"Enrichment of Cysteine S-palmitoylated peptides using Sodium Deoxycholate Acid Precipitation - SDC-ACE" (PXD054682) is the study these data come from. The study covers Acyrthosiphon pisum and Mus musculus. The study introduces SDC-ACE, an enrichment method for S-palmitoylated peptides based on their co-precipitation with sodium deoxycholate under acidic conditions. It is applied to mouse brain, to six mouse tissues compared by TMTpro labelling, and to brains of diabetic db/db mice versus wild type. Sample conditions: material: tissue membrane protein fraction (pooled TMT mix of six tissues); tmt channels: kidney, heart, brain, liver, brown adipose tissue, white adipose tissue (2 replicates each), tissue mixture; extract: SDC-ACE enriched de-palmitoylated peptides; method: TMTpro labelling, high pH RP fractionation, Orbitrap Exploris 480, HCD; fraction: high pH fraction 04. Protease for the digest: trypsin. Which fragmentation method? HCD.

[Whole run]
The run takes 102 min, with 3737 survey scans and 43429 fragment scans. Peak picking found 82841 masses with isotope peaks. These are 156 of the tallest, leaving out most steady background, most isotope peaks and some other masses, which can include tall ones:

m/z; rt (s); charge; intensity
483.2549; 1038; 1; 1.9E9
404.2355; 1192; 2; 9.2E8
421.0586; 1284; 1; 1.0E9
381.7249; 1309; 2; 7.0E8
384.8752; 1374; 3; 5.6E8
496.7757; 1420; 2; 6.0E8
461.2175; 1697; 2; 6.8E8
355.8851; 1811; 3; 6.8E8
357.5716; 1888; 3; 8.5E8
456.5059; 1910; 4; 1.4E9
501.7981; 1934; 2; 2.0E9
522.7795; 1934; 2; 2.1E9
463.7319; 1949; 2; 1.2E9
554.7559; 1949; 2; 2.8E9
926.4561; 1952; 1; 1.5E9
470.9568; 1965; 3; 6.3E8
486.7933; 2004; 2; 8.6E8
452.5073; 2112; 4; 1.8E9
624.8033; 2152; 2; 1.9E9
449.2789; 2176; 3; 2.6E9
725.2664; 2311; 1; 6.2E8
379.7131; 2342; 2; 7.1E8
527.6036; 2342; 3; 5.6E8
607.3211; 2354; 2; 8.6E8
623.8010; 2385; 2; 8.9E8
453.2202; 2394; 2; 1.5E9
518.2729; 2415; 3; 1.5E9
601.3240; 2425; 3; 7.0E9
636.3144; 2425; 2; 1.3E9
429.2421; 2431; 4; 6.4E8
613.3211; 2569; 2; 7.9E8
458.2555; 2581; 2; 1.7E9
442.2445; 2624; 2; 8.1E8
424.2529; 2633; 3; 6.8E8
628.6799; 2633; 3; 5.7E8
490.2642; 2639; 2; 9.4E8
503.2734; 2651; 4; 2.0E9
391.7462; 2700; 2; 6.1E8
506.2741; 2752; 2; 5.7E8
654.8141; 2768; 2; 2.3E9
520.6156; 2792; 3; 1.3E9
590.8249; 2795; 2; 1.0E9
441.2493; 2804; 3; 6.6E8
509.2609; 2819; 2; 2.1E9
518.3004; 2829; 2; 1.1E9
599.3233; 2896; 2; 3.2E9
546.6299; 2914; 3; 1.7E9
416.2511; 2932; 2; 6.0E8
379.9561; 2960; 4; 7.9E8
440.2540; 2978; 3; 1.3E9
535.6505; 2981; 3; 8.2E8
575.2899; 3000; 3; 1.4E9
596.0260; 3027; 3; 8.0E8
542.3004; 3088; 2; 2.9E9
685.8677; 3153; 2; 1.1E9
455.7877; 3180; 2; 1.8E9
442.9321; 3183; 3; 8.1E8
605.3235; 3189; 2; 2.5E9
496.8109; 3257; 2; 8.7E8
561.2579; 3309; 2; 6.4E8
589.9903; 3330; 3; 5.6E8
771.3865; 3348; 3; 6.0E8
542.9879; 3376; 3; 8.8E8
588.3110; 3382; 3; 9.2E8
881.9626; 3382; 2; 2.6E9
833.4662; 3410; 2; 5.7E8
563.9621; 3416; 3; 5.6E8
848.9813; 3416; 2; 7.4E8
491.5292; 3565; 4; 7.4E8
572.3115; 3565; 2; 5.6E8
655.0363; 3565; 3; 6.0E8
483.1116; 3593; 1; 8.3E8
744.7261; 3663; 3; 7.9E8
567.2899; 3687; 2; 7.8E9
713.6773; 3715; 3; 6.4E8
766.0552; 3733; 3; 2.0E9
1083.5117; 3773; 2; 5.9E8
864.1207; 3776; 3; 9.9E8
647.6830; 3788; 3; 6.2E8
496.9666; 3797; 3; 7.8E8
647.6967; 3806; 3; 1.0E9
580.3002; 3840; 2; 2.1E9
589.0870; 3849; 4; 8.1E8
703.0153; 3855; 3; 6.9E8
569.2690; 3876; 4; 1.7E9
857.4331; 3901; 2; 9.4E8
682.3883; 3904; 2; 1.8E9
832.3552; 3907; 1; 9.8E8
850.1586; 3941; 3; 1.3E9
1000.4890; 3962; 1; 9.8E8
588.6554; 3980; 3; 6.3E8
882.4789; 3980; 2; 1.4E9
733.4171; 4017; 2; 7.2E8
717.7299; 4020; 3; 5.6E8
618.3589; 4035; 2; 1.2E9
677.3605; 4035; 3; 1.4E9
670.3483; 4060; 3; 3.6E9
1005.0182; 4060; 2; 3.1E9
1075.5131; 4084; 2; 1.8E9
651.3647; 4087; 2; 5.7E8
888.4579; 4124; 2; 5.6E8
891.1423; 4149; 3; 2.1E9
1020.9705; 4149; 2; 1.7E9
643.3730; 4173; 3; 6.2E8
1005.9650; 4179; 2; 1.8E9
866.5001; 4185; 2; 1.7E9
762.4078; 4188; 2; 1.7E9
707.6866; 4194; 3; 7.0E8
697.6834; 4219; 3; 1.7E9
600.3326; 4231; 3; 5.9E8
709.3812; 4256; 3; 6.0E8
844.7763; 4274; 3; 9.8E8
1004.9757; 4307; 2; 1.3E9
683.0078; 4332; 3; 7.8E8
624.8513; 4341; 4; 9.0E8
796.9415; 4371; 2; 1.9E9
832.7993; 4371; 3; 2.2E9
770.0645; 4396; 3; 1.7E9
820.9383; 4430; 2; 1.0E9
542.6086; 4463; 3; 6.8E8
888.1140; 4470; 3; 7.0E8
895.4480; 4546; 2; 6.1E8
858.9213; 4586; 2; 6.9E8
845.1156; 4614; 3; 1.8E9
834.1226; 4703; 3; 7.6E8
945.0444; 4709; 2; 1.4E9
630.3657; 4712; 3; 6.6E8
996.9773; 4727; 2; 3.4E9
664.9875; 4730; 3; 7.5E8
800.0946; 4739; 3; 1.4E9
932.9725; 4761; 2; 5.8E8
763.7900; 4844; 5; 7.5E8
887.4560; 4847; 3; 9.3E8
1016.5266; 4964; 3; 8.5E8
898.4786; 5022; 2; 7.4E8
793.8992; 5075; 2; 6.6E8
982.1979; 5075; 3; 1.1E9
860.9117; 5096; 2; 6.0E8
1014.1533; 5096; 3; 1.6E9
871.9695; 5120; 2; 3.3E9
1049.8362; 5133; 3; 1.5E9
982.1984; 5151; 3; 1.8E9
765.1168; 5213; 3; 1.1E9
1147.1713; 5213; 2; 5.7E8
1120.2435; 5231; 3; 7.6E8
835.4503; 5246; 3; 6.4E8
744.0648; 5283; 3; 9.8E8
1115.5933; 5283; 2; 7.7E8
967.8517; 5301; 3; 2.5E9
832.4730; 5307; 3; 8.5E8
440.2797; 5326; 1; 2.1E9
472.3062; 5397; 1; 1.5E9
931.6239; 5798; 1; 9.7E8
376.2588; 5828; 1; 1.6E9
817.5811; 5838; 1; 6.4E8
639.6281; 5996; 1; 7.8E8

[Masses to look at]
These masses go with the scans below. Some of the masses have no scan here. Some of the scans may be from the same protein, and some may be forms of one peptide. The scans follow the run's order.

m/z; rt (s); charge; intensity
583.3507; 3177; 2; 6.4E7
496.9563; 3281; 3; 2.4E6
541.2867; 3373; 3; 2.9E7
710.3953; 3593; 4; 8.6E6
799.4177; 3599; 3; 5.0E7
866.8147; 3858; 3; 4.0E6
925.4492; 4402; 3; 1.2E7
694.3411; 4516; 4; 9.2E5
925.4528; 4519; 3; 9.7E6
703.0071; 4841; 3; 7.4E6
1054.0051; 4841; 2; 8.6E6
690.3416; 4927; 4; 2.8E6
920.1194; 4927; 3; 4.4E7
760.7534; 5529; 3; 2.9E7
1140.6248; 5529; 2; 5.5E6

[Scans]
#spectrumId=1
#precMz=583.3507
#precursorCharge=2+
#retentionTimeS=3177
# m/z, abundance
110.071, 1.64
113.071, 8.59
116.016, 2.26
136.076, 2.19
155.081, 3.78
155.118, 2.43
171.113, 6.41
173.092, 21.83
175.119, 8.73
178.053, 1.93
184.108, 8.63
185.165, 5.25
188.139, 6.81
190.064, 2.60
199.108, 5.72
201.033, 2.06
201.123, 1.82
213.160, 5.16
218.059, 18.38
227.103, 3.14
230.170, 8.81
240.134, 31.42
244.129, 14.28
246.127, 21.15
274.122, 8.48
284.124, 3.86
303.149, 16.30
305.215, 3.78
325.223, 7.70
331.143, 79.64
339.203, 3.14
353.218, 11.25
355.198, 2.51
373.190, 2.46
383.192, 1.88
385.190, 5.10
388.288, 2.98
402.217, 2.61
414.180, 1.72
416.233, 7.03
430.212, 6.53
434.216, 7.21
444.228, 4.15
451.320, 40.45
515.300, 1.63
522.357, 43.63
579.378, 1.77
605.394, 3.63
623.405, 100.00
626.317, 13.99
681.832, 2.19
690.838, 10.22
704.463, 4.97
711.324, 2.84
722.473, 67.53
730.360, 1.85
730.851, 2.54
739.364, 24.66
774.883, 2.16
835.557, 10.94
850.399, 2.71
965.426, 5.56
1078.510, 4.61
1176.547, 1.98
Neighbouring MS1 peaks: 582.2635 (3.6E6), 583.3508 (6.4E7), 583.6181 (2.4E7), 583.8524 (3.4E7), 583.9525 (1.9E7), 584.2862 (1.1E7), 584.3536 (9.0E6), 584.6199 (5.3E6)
Peptide call: IGC(cam)IVTAK(tmtpro)
Probability: 99%
Competing matches: n/a
From: Aminoacyl tRNA synthase complex-interacting multifunctional protein 1 (Aimp1, P31230)
Fragment assignments: 451.32 y1; 522.36 y2; 623.41 y3; 722.47 y4; 835.56 y5; 171.11 b2; 331.14 b3; 444.23 b4; 605.39 y3-H2O; 704.46 y4-H2O; 303.15 a3; 416.23 a4; 155.08 internal TA-H2O; 173.09 internal TA; 185.17 internal IV-CO; 190.06 internal GC(cam)-CO; 201.12 internal VT; 213.16 internal IV; 218.06 internal GC(cam); 246.13 internal C(cam)I-CO; 274.12 internal C(cam)I; 373.19 internal C(cam)IV; 430.21 internal GC(cam)IV; 305.22 whole tag

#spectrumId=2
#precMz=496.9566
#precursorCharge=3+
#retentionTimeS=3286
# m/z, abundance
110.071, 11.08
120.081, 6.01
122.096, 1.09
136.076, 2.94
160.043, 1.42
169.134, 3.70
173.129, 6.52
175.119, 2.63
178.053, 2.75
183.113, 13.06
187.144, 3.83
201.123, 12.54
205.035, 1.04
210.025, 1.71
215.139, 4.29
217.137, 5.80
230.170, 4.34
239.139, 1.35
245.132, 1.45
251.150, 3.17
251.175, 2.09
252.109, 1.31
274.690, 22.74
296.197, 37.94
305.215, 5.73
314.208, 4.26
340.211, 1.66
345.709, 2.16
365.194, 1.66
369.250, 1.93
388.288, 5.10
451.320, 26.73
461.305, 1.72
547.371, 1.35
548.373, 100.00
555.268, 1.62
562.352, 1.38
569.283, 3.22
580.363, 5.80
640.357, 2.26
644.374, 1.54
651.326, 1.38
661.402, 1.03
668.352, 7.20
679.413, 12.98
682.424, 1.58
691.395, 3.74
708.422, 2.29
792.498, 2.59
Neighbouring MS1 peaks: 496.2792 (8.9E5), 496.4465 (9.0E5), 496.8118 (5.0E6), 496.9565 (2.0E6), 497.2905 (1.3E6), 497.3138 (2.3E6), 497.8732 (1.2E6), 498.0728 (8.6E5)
Peptide call: IHNFGVIQEK(tmtpro)
Probability: 99%
Competing matches: n/a
From: Very long-chain specific acyl-CoA dehydrogenase, mitochondrial (Acadvl, P50544)
Fragment assignments: 451.32 y1; 580.36 y2; 708.42 y3; 251.15 b2; 365.19 b3; 569.28 b5; 668.35 b6; 562.35 y2-H2O; 691.40 y3-NH3; 345.71 y3-H2O++; 651.33 b6-NH3; 640.36 a6; 110.07 immonium H; 120.08 immonium F; 305.22 whole tag

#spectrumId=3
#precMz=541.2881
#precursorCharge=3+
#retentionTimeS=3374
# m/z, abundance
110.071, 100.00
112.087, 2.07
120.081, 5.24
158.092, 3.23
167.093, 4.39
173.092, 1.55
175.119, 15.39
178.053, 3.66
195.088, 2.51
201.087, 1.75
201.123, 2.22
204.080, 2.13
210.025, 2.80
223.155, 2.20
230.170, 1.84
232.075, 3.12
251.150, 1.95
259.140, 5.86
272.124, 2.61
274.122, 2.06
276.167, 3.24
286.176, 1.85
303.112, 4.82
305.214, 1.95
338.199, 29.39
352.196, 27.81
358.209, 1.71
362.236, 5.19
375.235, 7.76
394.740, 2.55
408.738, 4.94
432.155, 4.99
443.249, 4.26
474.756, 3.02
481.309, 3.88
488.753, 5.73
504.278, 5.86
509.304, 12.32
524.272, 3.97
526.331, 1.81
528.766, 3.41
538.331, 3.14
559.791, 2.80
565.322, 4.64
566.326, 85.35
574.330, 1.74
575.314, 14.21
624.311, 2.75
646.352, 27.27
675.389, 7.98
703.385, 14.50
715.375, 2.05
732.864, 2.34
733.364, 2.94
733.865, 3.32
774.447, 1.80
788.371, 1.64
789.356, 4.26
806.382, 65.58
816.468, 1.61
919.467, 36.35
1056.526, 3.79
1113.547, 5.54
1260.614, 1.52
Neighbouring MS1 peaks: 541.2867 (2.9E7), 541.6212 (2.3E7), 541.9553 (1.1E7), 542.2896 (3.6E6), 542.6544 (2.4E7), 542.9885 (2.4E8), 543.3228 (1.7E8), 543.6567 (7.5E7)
Peptide call: (tmtpro)-GFGHLC(cam)AAEVTR
Probability: 99%
Competing matches: n/a
From: StAR-related lipid transfer protein 13 (Stard13, Q923Q2)
Fragment assignments: 175.12 y1; 276.17 y2; 375.24 y3; 504.28 y4; 575.31 y5; 646.35 y6; 806.38 y7; 919.47 y8; 1056.53 y9; 528.77 y9++; 1113.55 y10; 1260.61 y11; 362.24 b1; 509.30 b2; 566.33 b3; 703.39 b4; 352.20 b4++; 816.47 b5; 408.74 b5++; 488.75 b6++; 524.27 b7++; 559.79 b8++; 624.31 b9++; 158.09 y1-NH3; 259.14 y2-NH3; 358.21 y3-NH3; 788.37 y7-H2O; 789.36 y7-NH3; 481.31 a2; 538.33 a3; 675.39 a4; 167.09 internal GH-CO; 173.09 internal AE-CO; 195.09 internal GH; 201.09 internal AE; 201.12 internal VT; 204.08 internal C(cam)A-CO; 223.16 internal HL-CO; 232.08 internal C(cam)A; 251.15 internal HL; 272.12 internal AAE; 274.12 internal LC(cam); 303.11 internal C(cam)AA; 432.16 internal C(cam)AAE; 110.07 immonium H; 112.09 immonium R-NH3; 120.08 immonium F; 305.21 whole tag

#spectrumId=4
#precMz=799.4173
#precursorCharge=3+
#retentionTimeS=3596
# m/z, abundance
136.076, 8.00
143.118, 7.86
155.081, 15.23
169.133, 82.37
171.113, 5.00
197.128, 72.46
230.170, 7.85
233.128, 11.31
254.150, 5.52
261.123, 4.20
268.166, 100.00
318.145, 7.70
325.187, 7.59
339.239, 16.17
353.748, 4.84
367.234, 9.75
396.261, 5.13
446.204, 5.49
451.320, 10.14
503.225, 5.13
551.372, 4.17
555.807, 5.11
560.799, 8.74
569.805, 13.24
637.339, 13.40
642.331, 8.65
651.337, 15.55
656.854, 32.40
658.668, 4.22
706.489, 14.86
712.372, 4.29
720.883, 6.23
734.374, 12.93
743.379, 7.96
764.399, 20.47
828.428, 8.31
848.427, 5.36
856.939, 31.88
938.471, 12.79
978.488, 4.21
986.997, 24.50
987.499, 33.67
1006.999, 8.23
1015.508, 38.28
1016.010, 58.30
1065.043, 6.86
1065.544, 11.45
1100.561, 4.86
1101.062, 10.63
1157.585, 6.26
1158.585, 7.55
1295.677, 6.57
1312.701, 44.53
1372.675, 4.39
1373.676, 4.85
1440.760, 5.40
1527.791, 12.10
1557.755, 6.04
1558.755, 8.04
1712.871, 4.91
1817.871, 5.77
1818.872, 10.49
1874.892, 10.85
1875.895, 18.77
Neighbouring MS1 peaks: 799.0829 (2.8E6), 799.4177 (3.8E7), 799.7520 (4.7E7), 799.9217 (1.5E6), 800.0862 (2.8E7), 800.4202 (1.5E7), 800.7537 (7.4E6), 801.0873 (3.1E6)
Peptide call: PVAVGPYGQSQPSC(cam)FDRVK(tmtpro)
Probability: 99%
Competing matches: n/a
From: Reactive oxygen species modulator 1 (Romo1, P60603)
Fragment assignments: 451.32 y1; 706.49 y3; 353.75 y3++; 1312.70 y8; 656.85 y8++; 1440.76 y9; 720.88 y9++; 1527.79 y10; 764.40 y10++; 828.43 y11++; 1712.87 y12; 856.94 y12++; 938.47 y13++; 987.00 y14++; 1015.51 y15++; 1065.04 y16++; 1100.56 y17++; 197.13 b2; 268.17 b3; 367.23 b4; 555.81 y6-H2O++; 1295.68 y8-NH3; 712.37 y9-NH3++; 848.43 y12-NH3++; 978.49 y14-NH3++; 1007.00 y15-NH3++; 169.13 a2; 339.24 a4; 143.12 internal VA-CO; 155.08 internal GP; 171.11 internal VA; 233.13 internal PY-CO; 254.15 internal VGP; 261.12 internal PY; 318.15 internal GPY; 325.19 internal AVGP; 446.20 internal PYGQ; 136.08 immonium Y; 987.50 y14++ M+1; 1016.01 y15++ M+1; 1065.54 y16++ M+1; 1101.06 y17++ M+1

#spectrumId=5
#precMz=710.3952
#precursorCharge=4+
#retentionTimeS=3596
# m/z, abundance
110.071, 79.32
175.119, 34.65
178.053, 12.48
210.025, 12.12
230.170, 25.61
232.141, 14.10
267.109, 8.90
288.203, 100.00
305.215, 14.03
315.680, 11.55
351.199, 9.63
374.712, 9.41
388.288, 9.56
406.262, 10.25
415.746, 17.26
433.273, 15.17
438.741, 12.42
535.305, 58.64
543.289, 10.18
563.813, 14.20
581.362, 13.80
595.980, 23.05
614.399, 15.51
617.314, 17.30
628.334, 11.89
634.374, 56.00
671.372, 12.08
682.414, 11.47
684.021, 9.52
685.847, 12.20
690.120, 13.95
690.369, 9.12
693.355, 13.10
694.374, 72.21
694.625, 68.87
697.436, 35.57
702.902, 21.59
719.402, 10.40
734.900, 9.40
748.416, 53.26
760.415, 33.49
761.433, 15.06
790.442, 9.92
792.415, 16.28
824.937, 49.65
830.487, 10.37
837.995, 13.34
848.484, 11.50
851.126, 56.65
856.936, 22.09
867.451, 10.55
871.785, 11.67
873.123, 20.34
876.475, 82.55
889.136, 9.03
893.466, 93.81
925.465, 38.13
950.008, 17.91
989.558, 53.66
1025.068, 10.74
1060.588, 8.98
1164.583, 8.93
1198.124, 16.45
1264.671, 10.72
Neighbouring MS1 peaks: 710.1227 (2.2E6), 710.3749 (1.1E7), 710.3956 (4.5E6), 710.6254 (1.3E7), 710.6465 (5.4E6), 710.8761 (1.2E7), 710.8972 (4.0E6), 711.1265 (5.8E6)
Peptide call: (tmtpro)-QQSAAASTDSK(tmtpro)PIDASRLDLR
Probability: 90%
Competing matches: n/a
From: Aminoacyl tRNA synthase complex-interacting multifunctional protein 1 (Aimp1, P31230)
Fragment assignments: 175.12 y1; 288.20 y2; 830.49 y7; 415.75 y7++; 838.00 y12++; 989.56 y15++; 1025.07 y16++; 1060.59 y17++; 433.27 b1; 719.40 b4; 790.44 b5; 1164.58 b9; 851.13 b19+++; 305.22 whole tag
Looks chimeric with: (tmtpro)-TEVNQIHEDC(cam)K(tmtpro)DM(ox)GLLVGR, 4+, precursor 710.37. Ions: 232.14 y2; 535.31 b2; 614.40 y6; 634.37 b3; 748.42 b4; 761.43 y7; 876.48 b5

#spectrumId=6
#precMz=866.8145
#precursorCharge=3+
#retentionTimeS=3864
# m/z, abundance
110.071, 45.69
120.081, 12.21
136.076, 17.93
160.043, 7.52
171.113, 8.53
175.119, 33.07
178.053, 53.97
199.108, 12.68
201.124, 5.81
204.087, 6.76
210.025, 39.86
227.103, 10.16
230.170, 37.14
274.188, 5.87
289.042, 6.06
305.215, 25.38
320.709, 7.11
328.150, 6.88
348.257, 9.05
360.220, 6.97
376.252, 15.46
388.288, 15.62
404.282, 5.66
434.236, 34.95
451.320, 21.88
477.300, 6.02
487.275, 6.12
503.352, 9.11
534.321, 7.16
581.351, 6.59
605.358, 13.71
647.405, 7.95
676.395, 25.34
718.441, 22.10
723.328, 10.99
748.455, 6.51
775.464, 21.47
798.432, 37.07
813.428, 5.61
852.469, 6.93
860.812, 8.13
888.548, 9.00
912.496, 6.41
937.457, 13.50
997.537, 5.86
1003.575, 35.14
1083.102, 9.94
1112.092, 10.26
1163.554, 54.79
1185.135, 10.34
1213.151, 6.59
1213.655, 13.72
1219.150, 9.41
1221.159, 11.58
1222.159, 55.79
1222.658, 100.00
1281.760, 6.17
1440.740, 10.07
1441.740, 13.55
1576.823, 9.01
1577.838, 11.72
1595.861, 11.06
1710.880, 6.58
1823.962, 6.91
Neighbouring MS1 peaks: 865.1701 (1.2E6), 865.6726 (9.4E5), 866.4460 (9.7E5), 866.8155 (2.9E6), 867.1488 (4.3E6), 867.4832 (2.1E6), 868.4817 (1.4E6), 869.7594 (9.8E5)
Peptide call: (tmtpro)-ATQAVLDK(tmtpro)PETLSSDASTR
Probability: 99%
Competing matches: n/a
From: Very long-chain specific acyl-CoA dehydrogenase, mitochondrial (Acadvl, P50544)
Fragment assignments: 175.12 y1; 434.24 y4; 723.33 y7; 937.46 y9; 1163.55 y11; 1595.86 y12; 798.43 y12++; 1710.88 y13; 1823.96 y14; 912.50 y14++; 997.54 y16++; 1112.09 y18++; 376.25 b1; 477.30 b2; 605.36 b3; 676.40 b4; 775.46 b5; 888.55 b6; 1003.58 b7; 718.44 b8++; 1083.10 b15++; 1577.84 y12-H2O; 348.26 a1; 860.81 precursor-H2O+++; 328.15 internal PET; 305.22 whole tag

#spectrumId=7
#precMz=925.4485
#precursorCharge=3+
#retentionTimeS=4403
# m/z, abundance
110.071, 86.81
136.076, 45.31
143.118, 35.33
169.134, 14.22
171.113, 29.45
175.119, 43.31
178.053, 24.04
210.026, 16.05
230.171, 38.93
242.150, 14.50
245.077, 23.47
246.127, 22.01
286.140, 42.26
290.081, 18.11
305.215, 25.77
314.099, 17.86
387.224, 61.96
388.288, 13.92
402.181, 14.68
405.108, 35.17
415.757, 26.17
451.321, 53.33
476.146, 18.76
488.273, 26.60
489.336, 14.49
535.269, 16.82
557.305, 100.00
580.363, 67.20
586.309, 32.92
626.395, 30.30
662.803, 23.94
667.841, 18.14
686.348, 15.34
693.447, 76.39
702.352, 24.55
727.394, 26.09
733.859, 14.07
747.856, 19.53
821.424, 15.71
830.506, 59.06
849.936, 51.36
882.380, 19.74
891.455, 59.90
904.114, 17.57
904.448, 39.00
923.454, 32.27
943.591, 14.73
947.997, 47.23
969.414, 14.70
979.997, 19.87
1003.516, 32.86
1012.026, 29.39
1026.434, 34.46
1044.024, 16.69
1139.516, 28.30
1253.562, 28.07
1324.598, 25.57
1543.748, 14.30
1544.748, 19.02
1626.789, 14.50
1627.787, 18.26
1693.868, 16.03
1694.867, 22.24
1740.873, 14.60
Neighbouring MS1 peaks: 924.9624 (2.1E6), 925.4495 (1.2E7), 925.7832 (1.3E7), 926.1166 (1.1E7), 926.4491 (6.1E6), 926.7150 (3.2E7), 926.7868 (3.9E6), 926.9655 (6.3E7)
Peptide call: VADEC(cam)IQIM(ox)GGMGFMK(tmtpro)EPGVER
Probability: 99%
Competing matches: n/a
From: Very long-chain specific acyl-CoA dehydrogenase, mitochondrial (Acadvl, P50544)
Fragment assignments: 175.12 y1; 557.31 y5; 686.35 y6; 727.39 y10++; 821.42 y12++; 849.94 y13++; 923.45 y14++; 980.00 y15++; 1044.02 y16++; 171.11 b2; 286.14 b3; 891.46 y14-CH4SO++; 948.00 y15-CH4SO++; 1012.03 y16-CH4SO++; 143.12 a2; 904.11 precursor-CH4SO+++; 402.18 internal C(cam)IQ; 405.11 internal DEC(cam); 476.15 internal ADEC(cam); 305.22 whole tag; 904.45 precursor-CH4SO+++ M+1

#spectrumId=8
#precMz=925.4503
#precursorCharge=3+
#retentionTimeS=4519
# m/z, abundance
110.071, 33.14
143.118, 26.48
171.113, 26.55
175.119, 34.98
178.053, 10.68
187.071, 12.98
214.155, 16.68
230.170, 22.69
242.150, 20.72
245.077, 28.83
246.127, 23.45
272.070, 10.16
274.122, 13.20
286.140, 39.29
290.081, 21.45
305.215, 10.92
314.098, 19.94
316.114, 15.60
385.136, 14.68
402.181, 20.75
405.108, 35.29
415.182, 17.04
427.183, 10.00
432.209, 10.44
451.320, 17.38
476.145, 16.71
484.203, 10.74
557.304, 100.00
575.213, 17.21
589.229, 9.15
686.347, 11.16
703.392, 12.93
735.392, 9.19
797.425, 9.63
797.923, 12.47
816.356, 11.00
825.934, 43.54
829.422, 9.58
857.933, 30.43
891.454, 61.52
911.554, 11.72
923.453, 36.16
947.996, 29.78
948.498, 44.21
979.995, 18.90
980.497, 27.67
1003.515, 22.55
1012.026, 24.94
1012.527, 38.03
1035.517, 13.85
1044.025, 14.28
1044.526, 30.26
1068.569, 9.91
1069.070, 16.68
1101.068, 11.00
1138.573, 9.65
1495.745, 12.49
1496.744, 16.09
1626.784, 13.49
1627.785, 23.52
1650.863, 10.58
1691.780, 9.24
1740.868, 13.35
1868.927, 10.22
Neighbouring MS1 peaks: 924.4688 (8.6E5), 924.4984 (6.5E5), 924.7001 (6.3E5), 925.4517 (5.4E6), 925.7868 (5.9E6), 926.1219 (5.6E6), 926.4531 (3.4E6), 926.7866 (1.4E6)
Same precursor as scan 7, but 2 min later. A modification may sit on another residue here, which would move the fragments between the two sites. Shared peaks include that scan's b2, b3, y1, y5, y6, y14++, y15++ and y16++.
Peptide call: VADEC(cam)IQIMGGMGFM(ox)K(tmtpro)EPGVER
Probability: 95%
Competing matches: n/a
From: Very long-chain specific acyl-CoA dehydrogenase, mitochondrial (Acadvl, P50544)
Fragment assignments: 175.12 y1; 557.30 y5; 686.35 y6; 735.39 y10++; 829.42 y12++; 857.93 y13++; 923.45 y14++; 980.00 y15++; 1044.03 y16++; 171.11 b2; 286.14 b3; 415.18 b4; 575.21 b5; 816.36 b7; 703.39 y10-CH4SO++; 797.43 y12-CH4SO++; 1650.86 y13-CH4SO; 825.93 y13-CH4SO++; 891.45 y14-CH4SO++; 948.00 y15-CH4SO++; 1012.03 y16-CH4SO++; 1035.52 y16-NH3++; 143.12 a2; 316.11 internal ADE; 402.18 internal C(cam)IQ; 405.11 internal DEC(cam); 476.15 internal ADEC(cam); 305.22 whole tag; 797.92 y12-CH4SO++ M+1; 948.50 y15-CH4SO++ M+1; 980.50 y15++ M+1; 1012.53 y16-CH4SO++ M+1; 1044.53 y16++ M+1

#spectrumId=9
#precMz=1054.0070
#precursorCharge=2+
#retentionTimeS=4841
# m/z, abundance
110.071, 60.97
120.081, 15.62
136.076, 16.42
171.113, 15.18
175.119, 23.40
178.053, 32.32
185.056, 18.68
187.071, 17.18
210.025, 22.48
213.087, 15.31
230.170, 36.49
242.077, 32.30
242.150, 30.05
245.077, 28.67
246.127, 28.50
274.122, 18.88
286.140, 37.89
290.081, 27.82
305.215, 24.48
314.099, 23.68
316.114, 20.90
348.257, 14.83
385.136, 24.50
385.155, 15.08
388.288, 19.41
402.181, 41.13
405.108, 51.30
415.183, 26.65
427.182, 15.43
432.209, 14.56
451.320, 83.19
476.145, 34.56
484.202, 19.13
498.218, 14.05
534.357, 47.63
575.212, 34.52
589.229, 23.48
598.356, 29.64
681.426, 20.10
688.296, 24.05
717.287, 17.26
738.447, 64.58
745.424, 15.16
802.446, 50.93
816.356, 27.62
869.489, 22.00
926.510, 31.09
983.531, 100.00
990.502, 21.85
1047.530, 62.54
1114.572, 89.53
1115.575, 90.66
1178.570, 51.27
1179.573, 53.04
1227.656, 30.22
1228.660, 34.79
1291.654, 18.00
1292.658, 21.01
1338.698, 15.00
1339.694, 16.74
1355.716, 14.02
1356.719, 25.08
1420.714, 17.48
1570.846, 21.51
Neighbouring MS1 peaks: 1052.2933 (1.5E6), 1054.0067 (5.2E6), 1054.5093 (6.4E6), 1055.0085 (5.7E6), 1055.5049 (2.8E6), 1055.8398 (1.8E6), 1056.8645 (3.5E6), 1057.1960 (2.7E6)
Compared with scan 8, this peptide measures about 667.33 Da lighter. The peaks in common include scan 8's b2, b3, b4, b5 and b7.
Peptide call: VADEC(cam)IQIMGGMGFM(ox)K(tmtpro)
Probability: 99%
Competing matches: n/a
From: Very long-chain specific acyl-CoA dehydrogenase, mitochondrial (Acadvl, P50544)
Fragment assignments: 451.32 y1; 598.36 y2; 745.42 y3; 802.45 y4; 990.50 y6; 1047.53 y7; 1178.57 y8; 1291.65 y9; 171.11 b2; 286.14 b3; 415.18 b4; 575.21 b5; 688.30 b6; 816.36 b7; 534.36 y2-CH4SO; 681.43 y3-CH4SO; 738.45 y4-CH4SO; 869.49 y5-CH4SO; 926.51 y6-CH4SO; 983.53 y7-CH4SO; 1114.57 y8-CH4SO; 1227.66 y9-CH4SO; 1355.72 y10-CH4SO; 316.11 internal ADE; 402.18 internal C(cam)IQ; 405.11 internal DEC(cam); 476.15 internal ADEC(cam); 120.08 immonium F; 305.22 whole tag; 1115.58 y8-CH4SO M+1; 1179.57 y8 M+1; 1228.66 y9-CH4SO M+1; 1292.66 y9 M+1

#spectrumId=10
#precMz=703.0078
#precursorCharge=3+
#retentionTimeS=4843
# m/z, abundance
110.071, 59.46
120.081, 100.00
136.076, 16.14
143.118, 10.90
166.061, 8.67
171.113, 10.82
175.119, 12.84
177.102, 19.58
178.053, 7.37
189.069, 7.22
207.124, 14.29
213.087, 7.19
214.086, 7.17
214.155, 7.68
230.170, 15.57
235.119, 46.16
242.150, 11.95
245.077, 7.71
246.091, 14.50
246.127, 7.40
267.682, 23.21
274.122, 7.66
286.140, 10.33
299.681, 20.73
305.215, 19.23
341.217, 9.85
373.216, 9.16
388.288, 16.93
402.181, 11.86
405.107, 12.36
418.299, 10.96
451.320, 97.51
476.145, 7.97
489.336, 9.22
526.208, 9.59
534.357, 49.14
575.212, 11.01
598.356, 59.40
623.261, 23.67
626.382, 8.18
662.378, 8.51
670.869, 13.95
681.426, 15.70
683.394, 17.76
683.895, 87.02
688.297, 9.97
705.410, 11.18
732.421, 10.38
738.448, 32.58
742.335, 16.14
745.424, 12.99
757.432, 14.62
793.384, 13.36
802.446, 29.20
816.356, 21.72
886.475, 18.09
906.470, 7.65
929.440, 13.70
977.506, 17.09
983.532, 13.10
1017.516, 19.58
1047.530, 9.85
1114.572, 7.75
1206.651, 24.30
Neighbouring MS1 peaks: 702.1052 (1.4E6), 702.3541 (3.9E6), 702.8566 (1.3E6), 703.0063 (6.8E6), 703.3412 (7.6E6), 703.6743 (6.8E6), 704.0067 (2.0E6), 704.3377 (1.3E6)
The same neutral mass as scan 9, in a different charge state and at about the same time. Recurring here: scan 9's b5, b6, b7, y1, y2, y3, y4 and y7.
Peptide call: VADEC(cam)IQIMGGMGFM(ox)K(tmtpro)
Probability: 99%
Competing matches: n/a
From: Very long-chain specific acyl-CoA dehydrogenase, mitochondrial (Acadvl, P50544)
Fragment assignments: 451.32 y1; 598.36 y2; 299.68 y2++; 745.42 y3; 373.22 y3++; 802.45 y4; 1047.53 y7; 171.11 b2; 286.14 b3; 575.21 b5; 688.30 b6; 816.36 b7; 929.44 b8; 534.36 y2-CH4SO; 267.68 y2-CH4SO++; 681.43 y3-CH4SO; 341.22 y3-CH4SO++; 738.45 y4-CH4SO; 983.53 y7-CH4SO; 1114.57 y8-CH4SO; 143.12 a2; 246.09 internal MGG; 402.18 internal C(cam)IQ; 405.11 internal DEC(cam); 476.15 internal ADEC(cam); 120.08 immonium F; 305.22 whole tag

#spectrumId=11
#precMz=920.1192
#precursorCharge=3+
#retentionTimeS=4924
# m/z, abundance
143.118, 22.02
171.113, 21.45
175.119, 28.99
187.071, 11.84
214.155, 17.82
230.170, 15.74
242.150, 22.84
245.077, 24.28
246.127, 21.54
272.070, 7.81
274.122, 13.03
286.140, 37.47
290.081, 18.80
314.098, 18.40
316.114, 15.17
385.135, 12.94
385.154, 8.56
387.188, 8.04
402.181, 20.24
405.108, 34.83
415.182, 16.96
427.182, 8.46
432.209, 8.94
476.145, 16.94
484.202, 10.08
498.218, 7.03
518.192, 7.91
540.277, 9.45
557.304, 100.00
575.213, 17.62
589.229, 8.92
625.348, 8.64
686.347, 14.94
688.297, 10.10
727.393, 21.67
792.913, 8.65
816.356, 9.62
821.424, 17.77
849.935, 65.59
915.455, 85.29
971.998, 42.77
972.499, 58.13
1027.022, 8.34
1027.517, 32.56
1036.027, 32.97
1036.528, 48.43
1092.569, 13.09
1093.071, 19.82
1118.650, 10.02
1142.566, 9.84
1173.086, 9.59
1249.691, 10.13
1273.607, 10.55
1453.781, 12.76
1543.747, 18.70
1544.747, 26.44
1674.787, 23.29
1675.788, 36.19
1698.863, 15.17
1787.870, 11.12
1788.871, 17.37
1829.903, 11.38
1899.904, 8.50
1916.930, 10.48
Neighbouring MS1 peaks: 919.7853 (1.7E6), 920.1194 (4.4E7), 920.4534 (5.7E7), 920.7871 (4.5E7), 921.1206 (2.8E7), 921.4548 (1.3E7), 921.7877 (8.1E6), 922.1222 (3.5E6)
Compared with scan 7, this peptide measures about 15.99 Da lighter. Recurring here: scan 7's b2, b3, y1, y5, y6, y10++, y12++ and y13++. Shifted by that mass, divided by the ion's charge: scan 7's y14++ to 915.46, y15++ to 972.00, y16++ to 1036.03.
Peptide call: VADEC(cam)IQIMGGMGFMK(tmtpro)EPGVER
Probability: 99%
Competing matches: n/a
From: Very long-chain specific acyl-CoA dehydrogenase, mitochondrial (Acadvl, P50544)
Fragment assignments: 175.12 y1; 557.30 y5; 686.35 y6; 1118.65 y7; 1249.69 y8; 625.35 y8++; 1453.78 y10; 727.39 y10++; 792.91 y11++; 821.42 y12++; 1698.86 y13; 849.94 y13++; 1829.90 y14; 915.46 y14++; 972.00 y15++; 1036.03 y16++; 1092.57 y17++; 171.11 b2; 286.14 b3; 415.18 b4; 575.21 b5; 688.30 b6; 816.36 b7; 540.28 y5-NH3; 1027.02 y16-H2O++; 1027.52 y16-NH3++; 143.12 a2; 387.19 a4; 187.07 internal AD; 214.16 internal IQ-CO; 242.15 internal IQ; 245.08 internal DE; 246.13 internal C(cam)I-CO; 272.07 internal EC(cam)-H2O; 274.12 internal C(cam)I; 290.08 internal EC(cam); 316.11 internal ADE; 402.18 internal C(cam)IQ; 405.11 internal DEC(cam); 476.15 internal ADEC(cam); 518.19 internal DEC(cam)I; 972.50 y15++ M+1; 1036.53 y16++ M+1; 1093.07 y17++ M+1

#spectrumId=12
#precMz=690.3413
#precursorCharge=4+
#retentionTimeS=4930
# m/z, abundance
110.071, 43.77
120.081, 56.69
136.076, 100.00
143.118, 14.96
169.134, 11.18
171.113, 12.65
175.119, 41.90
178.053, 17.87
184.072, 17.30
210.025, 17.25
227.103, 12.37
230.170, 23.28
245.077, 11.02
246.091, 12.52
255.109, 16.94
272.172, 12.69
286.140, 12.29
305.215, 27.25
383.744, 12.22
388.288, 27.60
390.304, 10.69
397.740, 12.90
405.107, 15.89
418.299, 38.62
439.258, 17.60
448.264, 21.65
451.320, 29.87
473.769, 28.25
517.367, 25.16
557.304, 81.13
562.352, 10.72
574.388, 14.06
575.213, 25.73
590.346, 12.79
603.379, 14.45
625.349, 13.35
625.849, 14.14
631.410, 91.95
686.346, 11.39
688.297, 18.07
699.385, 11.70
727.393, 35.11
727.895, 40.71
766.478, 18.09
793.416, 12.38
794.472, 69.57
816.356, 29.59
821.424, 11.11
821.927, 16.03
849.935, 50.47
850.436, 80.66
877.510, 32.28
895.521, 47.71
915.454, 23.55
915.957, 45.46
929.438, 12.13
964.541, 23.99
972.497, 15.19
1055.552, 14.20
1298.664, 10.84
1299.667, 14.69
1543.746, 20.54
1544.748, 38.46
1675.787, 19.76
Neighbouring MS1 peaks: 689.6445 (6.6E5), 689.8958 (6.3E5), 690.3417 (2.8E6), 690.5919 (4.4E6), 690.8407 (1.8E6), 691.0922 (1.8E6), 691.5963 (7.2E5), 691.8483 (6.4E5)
The same neutral mass as scan 11, at another charge and at about the same time. Shared peaks include scan 11's y1, y5, y6, y8++, y10++, y12++, y13++ and y14++.
Peptide call: VADEC(cam)IQIMGGMGFMK(tmtpro)EPGVER
Probability: 99%
Competing matches: n/a
From: Very long-chain specific acyl-CoA dehydrogenase, mitochondrial (Acadvl, P50544)
Fragment assignments: 175.12 y1; 557.30 y5; 686.35 y6; 625.35 y8++; 727.39 y10++; 821.42 y12++; 849.94 y13++; 915.45 y14++; 171.11 b2; 286.14 b3; 575.21 b5; 688.30 b6; 816.36 b7; 929.44 b8; 143.12 a2; 246.09 internal MGG; 405.11 internal DEC(cam); 120.08 immonium F; 305.22 whole tag; 625.85 y8++ M+1; 727.90 y10++ M+1; 821.93 y12++ M+1; 850.44 y13++ M+1; 915.96 y14++ M+1

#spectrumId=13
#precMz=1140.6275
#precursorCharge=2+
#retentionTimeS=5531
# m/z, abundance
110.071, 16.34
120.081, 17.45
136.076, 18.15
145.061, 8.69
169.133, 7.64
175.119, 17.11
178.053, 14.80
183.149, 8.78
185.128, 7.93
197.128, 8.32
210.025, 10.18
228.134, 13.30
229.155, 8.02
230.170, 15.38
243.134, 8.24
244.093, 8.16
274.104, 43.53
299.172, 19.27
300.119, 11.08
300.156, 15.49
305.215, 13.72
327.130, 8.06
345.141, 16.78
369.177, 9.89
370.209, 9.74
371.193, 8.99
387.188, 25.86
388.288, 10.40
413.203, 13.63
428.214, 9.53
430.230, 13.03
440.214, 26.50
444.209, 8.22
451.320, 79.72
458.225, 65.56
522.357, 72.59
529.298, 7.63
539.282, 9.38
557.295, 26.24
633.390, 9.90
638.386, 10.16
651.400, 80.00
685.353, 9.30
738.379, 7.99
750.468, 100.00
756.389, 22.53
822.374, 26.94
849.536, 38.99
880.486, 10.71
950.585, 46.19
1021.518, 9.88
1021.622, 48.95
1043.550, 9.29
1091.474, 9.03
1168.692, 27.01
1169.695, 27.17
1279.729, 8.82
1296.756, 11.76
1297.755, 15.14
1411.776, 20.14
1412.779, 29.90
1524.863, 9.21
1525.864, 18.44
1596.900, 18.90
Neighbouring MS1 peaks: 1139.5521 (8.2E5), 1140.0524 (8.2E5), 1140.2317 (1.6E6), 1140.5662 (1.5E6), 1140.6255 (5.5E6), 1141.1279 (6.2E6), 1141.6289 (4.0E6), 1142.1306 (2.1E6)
Peptide call: SGELAVQALDQFATVVEAK(tmtpro)
Probability: 99%
Competing matches: n/a
From: Very long-chain specific acyl-CoA dehydrogenase, mitochondrial (Acadvl, P50544)
Fragment assignments: 451.32 y1; 522.36 y2; 651.40 y3; 750.47 y4; 849.54 y5; 950.59 y6; 1021.62 y7; 1168.69 y8; 1296.76 y9; 1411.78 y10; 1524.86 y11; 145.06 b2; 274.10 b3; 387.19 b4; 458.23 b5; 557.30 b6; 685.35 b7; 756.39 b8; 633.39 y3-H2O; 1279.73 y9-NH3; 369.18 b4-H2O; 440.21 b5-H2O; 539.28 b6-H2O; 738.38 b8-H2O; 430.23 a5; 529.30 a6; 185.13 internal LA; 228.13 internal VQ; 243.13 internal EL; 244.09 internal DQ; 299.17 internal AVQ; 300.16 internal GEL; 370.21 internal AVQA; 371.19 internal GELA; 428.21 internal QALD; 120.08 immonium F; 305.22 whole tag; 1169.70 y8 M+1; 1297.76 y9 M+1; 1412.78 y10 M+1

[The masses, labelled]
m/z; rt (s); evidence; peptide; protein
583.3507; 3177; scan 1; IGC(cam)IVTAK(tmtpro); Aimp1
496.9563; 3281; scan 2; IHNFGVIQEK(tmtpro); Acadvl
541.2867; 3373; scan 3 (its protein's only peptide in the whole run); (tmtpro)-GFGHLC(cam)AAEVTR; Stard13 (rests on one peptide)
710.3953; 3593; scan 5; (tmtpro)-QQSAAASTDSK(tmtpro)PIDASRLDLR; Aimp1
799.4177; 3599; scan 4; PVAVGPYGQSQPSC(cam)FDRVK(tmtpro); Romo1
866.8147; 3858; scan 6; (tmtpro)-ATQAVLDK(tmtpro)PETLSSDASTR; Acadvl
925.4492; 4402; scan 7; VADEC(cam)IQIM(ox)GGMGFMK(tmtpro)EPGVER; Acadvl
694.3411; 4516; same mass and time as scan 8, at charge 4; VADEC(cam)IQIMGGMGFM(ox)K(tmtpro)EPGVER; Acadvl
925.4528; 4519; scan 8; VADEC(cam)IQIMGGMGFM(ox)K(tmtpro)EPGVER; Acadvl
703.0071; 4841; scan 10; VADEC(cam)IQIMGGMGFM(ox)K(tmtpro); Acadvl
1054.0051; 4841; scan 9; VADEC(cam)IQIMGGMGFM(ox)K(tmtpro); Acadvl
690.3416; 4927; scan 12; VADEC(cam)IQIMGGMGFMK(tmtpro)EPGVER; Acadvl
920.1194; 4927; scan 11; VADEC(cam)IQIMGGMGFMK(tmtpro)EPGVER; Acadvl
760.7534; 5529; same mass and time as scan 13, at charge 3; SGELAVQALDQFATVVEAK(tmtpro); Acadvl
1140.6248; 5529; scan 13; SGELAVQALDQFATVVEAK(tmtpro); Acadvl

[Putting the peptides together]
- Scans 1 and 5: 2 peptides of Aminoacyl tRNA synthase complex-interacting multifunctional protein 1 (Aimp1, P31230). These scans cover residues 136-164 of its 310 residues.
- Scans 2, 6, 7, 8, 9, 10, 11, 12 and 13: 5 peptides of Very long-chain specific acyl-CoA dehydrogenase, mitochondrial (Acadvl, P50544). These scans cover residues 45-63, 374-383, 430-451 and 533-551 of its 656 residues.